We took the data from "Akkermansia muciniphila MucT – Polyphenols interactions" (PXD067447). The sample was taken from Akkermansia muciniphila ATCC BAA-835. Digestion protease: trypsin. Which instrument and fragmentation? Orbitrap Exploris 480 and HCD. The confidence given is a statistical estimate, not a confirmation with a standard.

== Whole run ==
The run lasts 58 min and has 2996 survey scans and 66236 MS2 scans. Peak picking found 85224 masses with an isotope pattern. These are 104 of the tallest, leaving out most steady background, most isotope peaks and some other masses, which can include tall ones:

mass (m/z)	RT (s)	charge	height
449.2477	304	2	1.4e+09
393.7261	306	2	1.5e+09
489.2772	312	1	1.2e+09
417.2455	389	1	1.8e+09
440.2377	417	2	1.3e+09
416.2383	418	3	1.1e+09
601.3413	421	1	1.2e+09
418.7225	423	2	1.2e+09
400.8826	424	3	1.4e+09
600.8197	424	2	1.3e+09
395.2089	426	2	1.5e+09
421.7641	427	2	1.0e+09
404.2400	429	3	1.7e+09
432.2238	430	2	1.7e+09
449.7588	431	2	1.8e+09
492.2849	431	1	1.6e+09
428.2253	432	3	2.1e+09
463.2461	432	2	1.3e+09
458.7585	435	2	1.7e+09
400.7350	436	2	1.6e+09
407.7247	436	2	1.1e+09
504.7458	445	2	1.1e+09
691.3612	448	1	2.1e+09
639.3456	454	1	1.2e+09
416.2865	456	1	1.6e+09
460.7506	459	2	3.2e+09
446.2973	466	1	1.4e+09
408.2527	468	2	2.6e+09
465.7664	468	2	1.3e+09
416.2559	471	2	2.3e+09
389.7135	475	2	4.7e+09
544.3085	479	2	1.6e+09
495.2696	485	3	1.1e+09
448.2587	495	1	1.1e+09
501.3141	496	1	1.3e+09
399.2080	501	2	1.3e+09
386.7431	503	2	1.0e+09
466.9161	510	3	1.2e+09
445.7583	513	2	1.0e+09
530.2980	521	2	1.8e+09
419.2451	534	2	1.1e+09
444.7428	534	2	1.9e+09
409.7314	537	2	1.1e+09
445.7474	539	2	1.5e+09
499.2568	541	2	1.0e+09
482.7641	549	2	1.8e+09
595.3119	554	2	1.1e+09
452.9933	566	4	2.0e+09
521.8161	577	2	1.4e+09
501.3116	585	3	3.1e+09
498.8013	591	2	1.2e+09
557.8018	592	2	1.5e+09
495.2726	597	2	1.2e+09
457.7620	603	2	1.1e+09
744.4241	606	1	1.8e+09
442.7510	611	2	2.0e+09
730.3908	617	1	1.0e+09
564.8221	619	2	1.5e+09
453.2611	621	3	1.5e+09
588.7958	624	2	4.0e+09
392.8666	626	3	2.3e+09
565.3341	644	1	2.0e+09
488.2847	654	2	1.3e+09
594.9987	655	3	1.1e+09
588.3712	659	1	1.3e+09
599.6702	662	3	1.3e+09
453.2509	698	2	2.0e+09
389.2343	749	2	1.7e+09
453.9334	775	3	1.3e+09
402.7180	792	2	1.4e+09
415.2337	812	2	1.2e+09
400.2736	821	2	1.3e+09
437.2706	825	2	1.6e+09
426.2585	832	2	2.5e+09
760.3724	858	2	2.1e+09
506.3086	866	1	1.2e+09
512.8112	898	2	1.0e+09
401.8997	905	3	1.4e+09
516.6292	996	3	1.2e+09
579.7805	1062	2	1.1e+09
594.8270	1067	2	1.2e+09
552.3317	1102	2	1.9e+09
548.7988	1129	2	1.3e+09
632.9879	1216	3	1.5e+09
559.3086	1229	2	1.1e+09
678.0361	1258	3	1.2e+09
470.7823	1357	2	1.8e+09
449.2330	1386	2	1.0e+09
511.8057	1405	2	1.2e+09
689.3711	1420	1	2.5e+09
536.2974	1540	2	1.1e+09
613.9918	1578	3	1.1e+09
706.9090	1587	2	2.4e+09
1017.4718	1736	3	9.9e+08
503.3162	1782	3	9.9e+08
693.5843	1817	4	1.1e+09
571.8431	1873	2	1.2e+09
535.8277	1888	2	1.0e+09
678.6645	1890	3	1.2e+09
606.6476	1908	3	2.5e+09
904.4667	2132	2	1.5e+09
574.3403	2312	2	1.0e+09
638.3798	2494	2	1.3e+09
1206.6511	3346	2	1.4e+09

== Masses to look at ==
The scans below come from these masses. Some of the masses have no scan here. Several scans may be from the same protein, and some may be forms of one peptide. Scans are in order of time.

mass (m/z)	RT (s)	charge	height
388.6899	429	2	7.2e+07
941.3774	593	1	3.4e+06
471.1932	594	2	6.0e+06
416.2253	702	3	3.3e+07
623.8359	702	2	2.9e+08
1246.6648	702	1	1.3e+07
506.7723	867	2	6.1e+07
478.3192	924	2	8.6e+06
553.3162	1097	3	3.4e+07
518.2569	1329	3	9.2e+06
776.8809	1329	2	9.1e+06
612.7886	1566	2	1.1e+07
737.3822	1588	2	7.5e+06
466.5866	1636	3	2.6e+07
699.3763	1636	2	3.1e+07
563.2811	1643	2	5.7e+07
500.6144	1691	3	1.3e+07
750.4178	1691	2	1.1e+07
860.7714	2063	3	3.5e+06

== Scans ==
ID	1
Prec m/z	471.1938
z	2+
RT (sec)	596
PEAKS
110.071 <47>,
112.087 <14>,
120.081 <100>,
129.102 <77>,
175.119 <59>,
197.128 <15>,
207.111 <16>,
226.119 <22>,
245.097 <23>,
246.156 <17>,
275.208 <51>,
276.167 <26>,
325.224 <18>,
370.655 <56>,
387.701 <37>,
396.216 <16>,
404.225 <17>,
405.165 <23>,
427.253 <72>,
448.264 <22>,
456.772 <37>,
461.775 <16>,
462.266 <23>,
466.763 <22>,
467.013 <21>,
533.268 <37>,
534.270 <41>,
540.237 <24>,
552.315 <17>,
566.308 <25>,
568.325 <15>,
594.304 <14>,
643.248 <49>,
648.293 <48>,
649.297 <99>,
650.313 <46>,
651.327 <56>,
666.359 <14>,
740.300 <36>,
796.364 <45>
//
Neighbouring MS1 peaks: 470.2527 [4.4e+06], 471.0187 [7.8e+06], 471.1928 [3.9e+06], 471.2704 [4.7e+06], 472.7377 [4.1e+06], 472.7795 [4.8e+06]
Best hit: GGSPCSYDR - 0.99
Peaks accounted for:
* 112.087 = Imm-R-NH3
* 175.119 = y1
* 370.655 = y6^2
* 405.165 = y7-H2O^2
* 540.237 = y4
* 643.248 = y5
* 740.300 = y6

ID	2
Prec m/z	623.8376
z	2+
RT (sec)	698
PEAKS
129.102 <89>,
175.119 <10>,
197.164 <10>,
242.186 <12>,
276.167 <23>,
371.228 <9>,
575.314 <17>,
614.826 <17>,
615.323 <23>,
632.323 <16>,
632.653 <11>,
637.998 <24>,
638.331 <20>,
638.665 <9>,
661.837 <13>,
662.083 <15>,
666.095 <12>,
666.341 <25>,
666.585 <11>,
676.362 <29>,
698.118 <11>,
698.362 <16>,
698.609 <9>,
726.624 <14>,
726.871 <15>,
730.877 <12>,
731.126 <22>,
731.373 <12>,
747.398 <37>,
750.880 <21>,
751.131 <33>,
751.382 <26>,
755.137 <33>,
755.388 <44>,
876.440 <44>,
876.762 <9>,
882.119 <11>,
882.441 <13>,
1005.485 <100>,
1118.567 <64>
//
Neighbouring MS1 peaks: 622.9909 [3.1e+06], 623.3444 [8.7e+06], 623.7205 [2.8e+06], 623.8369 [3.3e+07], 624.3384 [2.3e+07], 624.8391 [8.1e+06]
Best hit: KLEEATGIETR - 0.99
Peaks accounted for:
* 175.119 = y1
* 242.186 = b2
* 276.167 = y2
* 371.228 = b3
* 575.314 = y5
* 614.826 = precursor-H2O^2
* 615.323 = precursor-NH3^2
* 676.362 = y6
* 747.398 = y7
* 876.440 = y8
* 1005.485 = y9
* 1118.567 = y10

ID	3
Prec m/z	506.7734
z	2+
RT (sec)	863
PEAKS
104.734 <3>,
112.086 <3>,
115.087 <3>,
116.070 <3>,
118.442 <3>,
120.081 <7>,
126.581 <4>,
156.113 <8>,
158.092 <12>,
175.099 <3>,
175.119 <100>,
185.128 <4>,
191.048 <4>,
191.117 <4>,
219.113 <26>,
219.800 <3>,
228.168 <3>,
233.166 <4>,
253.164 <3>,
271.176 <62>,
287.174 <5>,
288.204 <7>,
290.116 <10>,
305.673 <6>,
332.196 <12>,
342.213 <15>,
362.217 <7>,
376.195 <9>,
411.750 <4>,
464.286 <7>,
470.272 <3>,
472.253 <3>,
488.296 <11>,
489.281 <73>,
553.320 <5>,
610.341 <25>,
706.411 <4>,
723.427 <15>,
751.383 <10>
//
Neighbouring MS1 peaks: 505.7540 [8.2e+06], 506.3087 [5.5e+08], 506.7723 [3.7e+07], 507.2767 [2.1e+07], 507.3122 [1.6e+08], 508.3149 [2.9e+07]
Best hit: SCVLGHIQR - 0.98
Peaks accounted for:
* 112.086 = Imm-R-NH3
* 158.092 = y1-NH3
* 175.119 = y1
* 191.048 = b2
* 290.116 = b3
* 305.673 = y5^2
* 362.217 = y6^2
* 411.750 = y7^2
* 553.320 = y4
* 610.341 = y5
* 723.427 = y6

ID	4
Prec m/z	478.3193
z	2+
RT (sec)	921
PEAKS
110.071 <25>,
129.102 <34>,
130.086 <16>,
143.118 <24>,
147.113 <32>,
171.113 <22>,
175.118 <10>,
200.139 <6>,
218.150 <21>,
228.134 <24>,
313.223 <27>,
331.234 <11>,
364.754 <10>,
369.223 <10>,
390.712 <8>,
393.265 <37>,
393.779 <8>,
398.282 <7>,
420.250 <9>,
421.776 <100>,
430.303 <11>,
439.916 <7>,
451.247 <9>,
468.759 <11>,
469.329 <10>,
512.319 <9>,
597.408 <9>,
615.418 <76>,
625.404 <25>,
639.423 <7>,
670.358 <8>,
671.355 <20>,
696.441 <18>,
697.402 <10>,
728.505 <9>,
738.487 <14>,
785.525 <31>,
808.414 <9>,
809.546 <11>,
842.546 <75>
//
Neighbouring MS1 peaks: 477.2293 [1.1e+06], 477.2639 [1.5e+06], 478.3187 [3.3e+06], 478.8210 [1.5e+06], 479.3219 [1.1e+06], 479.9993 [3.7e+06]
Best hit: LGGIGKVIAK - 0.99
Peaks accounted for:
* 129.102 = y1-H2O
* 130.086 = y1-NH3
* 143.118 = a2
* 147.113 = y1
* 171.113 = b2
* 200.139 = a3
* 218.150 = y2
* 228.134 = b3
* 313.223 = y3-H2O
* 331.234 = y3
* 364.754 = y7^2
* 393.265 = y8^2
* 421.776 = y9^2
* 430.303 = y4
* 597.408 = a7
* 615.418 = y6
* 625.404 = b7
* 728.505 = y7
* 738.487 = b8
* 785.525 = y8
* 842.546 = y9

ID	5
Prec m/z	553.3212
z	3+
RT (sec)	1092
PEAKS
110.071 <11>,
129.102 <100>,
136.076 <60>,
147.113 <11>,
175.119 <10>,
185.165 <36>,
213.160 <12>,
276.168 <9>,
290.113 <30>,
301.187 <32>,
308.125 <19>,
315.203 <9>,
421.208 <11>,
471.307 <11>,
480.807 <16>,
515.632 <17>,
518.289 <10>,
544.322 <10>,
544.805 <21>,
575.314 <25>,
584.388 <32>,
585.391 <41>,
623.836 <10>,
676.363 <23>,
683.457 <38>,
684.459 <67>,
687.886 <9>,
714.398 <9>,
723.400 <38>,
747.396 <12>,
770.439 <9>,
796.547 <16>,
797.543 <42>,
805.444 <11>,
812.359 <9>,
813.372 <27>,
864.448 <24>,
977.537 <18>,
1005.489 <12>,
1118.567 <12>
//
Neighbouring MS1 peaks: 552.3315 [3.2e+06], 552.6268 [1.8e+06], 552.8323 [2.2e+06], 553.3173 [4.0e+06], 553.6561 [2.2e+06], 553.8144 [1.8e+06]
Against scan 2, the neutral mass is about 411.28 Da heavier. Shared peaks include that scan's y1, y2, y5, y6, y7, y9 and y10.
Best hit: VIAKKLEEATGIETR - 0.99
Peaks accounted for:
* 175.119 = y1
* 185.165 = a2
* 213.160 = b2
* 276.168 = y2
* 518.289 = y4
* 575.314 = y5
* 623.836 = y11^2
* 676.363 = y6
* 687.886 = y12^2
* 714.398 = y13-H2O^2
* 723.400 = y13^2
* 747.396 = y7
* 1005.489 = y9
* 1118.567 = y10
Likely also present: GSYLVIRPAK (2+, m/z 552.33): y1 147.113, b3 308.125, y3 315.203, b4 421.208, y4 471.307, y5 584.388, y6 683.457

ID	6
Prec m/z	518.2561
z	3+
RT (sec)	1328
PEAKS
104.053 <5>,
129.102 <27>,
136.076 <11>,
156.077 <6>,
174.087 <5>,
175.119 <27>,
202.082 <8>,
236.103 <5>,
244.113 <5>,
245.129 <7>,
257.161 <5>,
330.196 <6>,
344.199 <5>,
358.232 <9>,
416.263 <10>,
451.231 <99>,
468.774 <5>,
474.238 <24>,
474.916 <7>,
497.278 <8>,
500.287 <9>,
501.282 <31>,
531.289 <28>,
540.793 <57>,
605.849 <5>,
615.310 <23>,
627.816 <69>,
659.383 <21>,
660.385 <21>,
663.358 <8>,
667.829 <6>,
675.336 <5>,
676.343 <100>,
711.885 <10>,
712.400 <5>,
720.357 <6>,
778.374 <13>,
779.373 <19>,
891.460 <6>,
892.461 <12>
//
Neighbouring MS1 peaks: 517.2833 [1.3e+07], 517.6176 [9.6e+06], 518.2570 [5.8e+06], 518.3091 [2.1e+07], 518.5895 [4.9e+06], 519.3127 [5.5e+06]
Best hit: GGSPC[+71.0371]SYDRILGTR - 0.40
Peaks accounted for:
* 136.076 = Imm-Y
* 174.087 = a3
* 175.119 = y1
* 202.082 = b3
* 358.232 = y6^2
* 451.231 = y11^3
* 497.278 = y8^2
* 540.793 = y9^2
* 627.816 = y10^2
* 667.829 = y11-NH3^2
* 676.343 = y11^2

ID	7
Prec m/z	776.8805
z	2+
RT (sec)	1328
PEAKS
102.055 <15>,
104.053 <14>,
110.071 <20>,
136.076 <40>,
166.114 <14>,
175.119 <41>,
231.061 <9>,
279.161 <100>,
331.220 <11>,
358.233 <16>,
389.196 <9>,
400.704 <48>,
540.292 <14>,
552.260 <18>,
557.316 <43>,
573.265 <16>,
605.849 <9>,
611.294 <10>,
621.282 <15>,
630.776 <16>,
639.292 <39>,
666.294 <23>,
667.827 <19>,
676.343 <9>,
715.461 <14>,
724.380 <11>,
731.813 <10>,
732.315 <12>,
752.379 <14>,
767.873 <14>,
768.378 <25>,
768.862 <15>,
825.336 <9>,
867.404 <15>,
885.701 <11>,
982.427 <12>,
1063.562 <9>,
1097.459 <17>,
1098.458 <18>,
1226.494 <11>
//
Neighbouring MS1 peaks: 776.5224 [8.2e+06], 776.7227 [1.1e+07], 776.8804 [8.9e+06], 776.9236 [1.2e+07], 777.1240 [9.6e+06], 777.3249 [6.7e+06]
Best hit: GGSPC[+71.0371]SYDRILGTR - 0.40
Peaks accounted for:
* 136.076 = Imm-Y
* 175.119 = y1
* 630.776 = b12-NH3^2
* 639.292 = b12^2
* 667.827 = y11-NH3^2
* 676.343 = y11^2
* 715.461 = y6
* 767.873 = precursor-H2O^2
* 768.378 = precursor-NH3^2
* 1063.562 = y9-NH3

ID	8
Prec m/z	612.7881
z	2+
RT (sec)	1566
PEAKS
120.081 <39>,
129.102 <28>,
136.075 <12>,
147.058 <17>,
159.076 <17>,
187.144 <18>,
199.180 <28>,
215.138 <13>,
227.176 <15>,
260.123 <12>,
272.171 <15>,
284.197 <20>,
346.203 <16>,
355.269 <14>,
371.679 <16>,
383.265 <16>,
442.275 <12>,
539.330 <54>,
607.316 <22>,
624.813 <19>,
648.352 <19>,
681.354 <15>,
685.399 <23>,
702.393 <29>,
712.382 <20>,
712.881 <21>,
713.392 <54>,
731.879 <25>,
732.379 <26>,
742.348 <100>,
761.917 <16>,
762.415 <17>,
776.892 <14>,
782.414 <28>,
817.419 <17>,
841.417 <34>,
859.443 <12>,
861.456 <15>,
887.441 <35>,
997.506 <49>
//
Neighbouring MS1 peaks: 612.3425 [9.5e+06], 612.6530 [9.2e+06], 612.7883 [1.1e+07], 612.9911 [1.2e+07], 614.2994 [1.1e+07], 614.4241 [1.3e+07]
Best hit: TARDLGVC[+71.0371]FGD - 0.40
Peaks accounted for:
* 120.081 = Imm-F
* 685.399 = a7
* 713.392 = b7
* 859.443 = a8
* 887.441 = b8

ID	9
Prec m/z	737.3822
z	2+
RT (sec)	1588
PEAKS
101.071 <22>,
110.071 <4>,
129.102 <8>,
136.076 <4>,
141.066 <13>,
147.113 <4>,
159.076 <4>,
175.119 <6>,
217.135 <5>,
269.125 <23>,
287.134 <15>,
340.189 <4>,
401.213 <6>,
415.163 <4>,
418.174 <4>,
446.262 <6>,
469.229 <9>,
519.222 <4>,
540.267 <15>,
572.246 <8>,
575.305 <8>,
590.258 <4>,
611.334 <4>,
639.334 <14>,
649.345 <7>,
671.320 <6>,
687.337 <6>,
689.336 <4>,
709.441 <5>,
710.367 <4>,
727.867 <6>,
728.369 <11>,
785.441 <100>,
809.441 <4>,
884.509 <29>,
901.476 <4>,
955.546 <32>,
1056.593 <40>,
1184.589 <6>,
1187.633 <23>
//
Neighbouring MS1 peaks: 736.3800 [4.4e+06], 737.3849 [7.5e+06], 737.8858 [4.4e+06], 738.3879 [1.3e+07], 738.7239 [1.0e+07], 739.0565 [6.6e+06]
Best hit: GTQMTAVPIEEAVK - 0.99
Peaks accounted for:
* 101.071 = Imm-Q
* 129.102 = y1-H2O
* 141.066 = b2-H2O
* 147.113 = y1
* 159.076 = b2
* 269.125 = b3-H2O
* 287.134 = b3
* 340.189 = int. PIE
* 418.174 = b4
* 446.262 = y4
* 469.229 = int. PIEE
* 519.222 = b5
* 540.267 = int. PIEEA
* 572.246 = b6-H2O
* 575.305 = y5
* 590.258 = b6
* 639.334 = int. PIEEAV
* 649.345 = y12-H2O^2
* 671.320 = b7-H2O
* 785.441 = y7
* 884.509 = y8
* 955.546 = y9
* 1056.593 = y10
* 1187.633 = y11

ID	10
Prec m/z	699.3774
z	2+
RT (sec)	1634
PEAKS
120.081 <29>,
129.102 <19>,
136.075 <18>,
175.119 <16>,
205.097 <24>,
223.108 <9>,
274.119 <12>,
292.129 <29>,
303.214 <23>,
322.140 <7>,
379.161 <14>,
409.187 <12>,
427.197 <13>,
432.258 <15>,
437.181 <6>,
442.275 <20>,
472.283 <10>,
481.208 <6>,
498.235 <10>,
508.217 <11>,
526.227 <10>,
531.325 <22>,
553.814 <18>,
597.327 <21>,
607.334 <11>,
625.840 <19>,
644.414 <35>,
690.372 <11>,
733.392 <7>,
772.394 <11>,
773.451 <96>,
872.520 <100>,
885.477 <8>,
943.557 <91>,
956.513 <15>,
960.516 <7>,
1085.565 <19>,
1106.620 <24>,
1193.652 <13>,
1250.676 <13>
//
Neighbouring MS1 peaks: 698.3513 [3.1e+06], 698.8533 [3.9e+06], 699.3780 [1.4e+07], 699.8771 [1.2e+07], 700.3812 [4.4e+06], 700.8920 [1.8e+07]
Best hit: FGSYAVELVEKR - 0.99
Peaks accounted for:
* 120.081 = Imm-F
* 136.075 = Imm-Y
* 175.119 = y1
* 205.097 = b2
* 274.119 = b3-H2O
* 292.129 = b3
* 303.214 = y2
* 322.140 = int. SYA
* 379.161 = int. GSYA
* 432.258 = y3
* 437.181 = b4-H2O
* 472.283 = y8^2
* 498.235 = a5
* 508.217 = b5-H2O
* 526.227 = b5
* 531.325 = y4
* 553.814 = y9^2
* 597.327 = y10^2
* 625.840 = y11^2
* 644.414 = y5
* 690.372 = precursor-H2O^2
* 773.451 = y6
* 872.520 = y7
* 943.557 = y8
* 1106.620 = y9
* 1193.652 = y10
* 1250.676 = y11

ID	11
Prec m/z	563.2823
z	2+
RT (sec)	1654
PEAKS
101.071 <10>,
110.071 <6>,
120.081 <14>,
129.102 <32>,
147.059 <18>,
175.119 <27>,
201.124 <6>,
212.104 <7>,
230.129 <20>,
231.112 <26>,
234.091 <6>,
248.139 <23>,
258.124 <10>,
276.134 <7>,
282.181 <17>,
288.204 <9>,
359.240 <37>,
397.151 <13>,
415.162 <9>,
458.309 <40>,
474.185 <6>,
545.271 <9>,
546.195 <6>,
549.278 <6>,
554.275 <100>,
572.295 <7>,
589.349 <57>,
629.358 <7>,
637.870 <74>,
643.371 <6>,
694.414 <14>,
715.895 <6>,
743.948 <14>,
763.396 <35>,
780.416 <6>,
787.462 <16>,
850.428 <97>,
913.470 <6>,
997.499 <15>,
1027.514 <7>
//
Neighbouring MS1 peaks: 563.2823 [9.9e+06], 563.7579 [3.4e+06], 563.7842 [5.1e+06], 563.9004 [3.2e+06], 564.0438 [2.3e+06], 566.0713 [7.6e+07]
Best hit: QFSC[+71.0371]MVALR - 0.90
Peaks accounted for:
* 101.071 = a1
* 120.081 = Imm-F
* 175.119 = y1
* 248.139 = a2
* 258.124 = b2-H2O
* 276.134 = b2
* 288.204 = y2
* 359.240 = y3
* 458.309 = y4
* 554.275 = precursor-H2O^2
* 589.349 = y5
* 763.396 = y6
* 850.428 = y7
* 997.499 = y8

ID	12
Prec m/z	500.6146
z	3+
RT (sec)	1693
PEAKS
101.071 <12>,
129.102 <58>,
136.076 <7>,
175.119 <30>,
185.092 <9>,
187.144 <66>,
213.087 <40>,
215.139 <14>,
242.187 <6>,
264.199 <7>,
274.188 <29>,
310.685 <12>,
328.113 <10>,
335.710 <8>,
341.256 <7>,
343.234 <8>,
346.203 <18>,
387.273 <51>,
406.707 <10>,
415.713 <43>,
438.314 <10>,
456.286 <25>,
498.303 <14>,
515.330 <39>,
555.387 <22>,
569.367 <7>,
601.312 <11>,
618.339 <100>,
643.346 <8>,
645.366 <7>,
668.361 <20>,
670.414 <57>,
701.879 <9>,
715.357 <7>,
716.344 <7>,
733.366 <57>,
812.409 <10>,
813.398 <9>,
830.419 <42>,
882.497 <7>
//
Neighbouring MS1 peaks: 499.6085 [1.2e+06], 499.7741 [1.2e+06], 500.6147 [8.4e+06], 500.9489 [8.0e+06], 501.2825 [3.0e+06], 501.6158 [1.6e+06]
Best hit: TLKLVDPDCQLVR - 0.99
Peaks accounted for:
* 101.071 = Imm-Q
* 175.119 = y1
* 185.092 = int. DP-CO
* 187.144 = a2
* 213.087 = int. DP
* 215.139 = b2
* 242.187 = int. LK
* 274.188 = y2
* 328.113 = int. DPD
* 335.710 = b6^2
* 341.256 = int. KLV
* 343.234 = b3
* 387.273 = y3
* 406.707 = y7-H2O^2
* 415.713 = y7^2
* 498.303 = y4-NH3
* 515.330 = y4
* 555.387 = b5
* 601.312 = y5-NH3
* 618.339 = y5
* 643.346 = y11^2
* 670.414 = b6
* 715.357 = y6-H2O
* 716.344 = y6-NH3
* 733.366 = y6
* 812.409 = y7-H2O
* 813.398 = y7-NH3
* 830.419 = y7
* 882.497 = b8

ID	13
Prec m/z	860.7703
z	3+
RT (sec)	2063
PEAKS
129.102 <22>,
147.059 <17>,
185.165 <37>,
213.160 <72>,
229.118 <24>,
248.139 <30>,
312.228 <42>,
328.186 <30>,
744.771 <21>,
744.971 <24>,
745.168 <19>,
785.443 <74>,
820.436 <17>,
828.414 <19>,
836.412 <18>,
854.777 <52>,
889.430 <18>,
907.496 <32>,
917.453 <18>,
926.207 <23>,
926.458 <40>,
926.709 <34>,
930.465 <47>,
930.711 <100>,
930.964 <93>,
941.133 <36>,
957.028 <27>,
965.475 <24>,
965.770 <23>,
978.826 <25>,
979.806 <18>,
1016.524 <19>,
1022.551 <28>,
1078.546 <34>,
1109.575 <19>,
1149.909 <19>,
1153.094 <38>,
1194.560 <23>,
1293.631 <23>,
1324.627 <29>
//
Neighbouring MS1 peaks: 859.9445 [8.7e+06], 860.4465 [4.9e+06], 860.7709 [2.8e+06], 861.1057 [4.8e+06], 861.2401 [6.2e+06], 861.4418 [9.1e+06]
Best hit: QFSC[+71.0371]MVALRGTQMTAVPIEEAVK - 0.40
Peaks accounted for:
* 129.102 = y1-H2O
* 248.139 = a2
* 785.443 = y7
* 854.777 = precursor-H2O^3
* 889.430 = b16-H2O^2
* 907.496 = y17^2
* 957.028 = y18^2
* 1022.551 = y19^2
* 1109.575 = y20^2
* 1153.094 = y21^2

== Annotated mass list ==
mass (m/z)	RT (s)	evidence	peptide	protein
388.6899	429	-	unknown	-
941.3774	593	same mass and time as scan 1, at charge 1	GGSPCSYDR	pfkA
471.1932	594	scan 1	GGSPCSYDR	pfkA
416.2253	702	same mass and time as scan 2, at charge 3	KLEEATGIETR	pfkA
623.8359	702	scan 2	KLEEATGIETR	pfkA
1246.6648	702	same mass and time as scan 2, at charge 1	KLEEATGIETR	pfkA
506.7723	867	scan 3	SCVLGHIQR	pfkA
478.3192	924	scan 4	LGGIGKVIAK	pfkA
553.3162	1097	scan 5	VIAKKLEEATGIETR	pfkA
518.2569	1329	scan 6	GGSPC[+71.0371]SYDRILGTR (only a guess)	pfkA, if the peptide is right
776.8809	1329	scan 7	GGSPC[+71.0371]SYDRILGTR (only a guess)	pfkA, if the peptide is right
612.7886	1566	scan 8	TARDLGVC[+71.0371]FGD (only a guess)	pfkA, if the peptide is right
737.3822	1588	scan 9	GTQMTAVPIEEAVK	pfkA
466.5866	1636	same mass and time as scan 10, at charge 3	FGSYAVELVEKR	pfkA
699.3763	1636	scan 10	FGSYAVELVEKR	pfkA
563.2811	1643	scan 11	QFSC[+71.0371]MVALR	pfkA
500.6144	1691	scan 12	TLKLVDPDCQLVR	pfkA
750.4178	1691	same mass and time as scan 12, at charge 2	TLKLVDPDCQLVR	pfkA
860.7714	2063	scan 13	QFSC[+71.0371]MVALRGTQMTAVPIEEAVK (only a guess)	pfkA, if the peptide is right

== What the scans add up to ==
- Scans 1, 2, 3, 4, 5, 9, 10, 11 and 12: 9 peptides of ATP-dependent 6-phosphofructokinase (pfkA, B2UL30). These scans cover residues 257-295 and 301-348 of its 359 residues. Scans 6, 7, 8 and 13 may belong here too.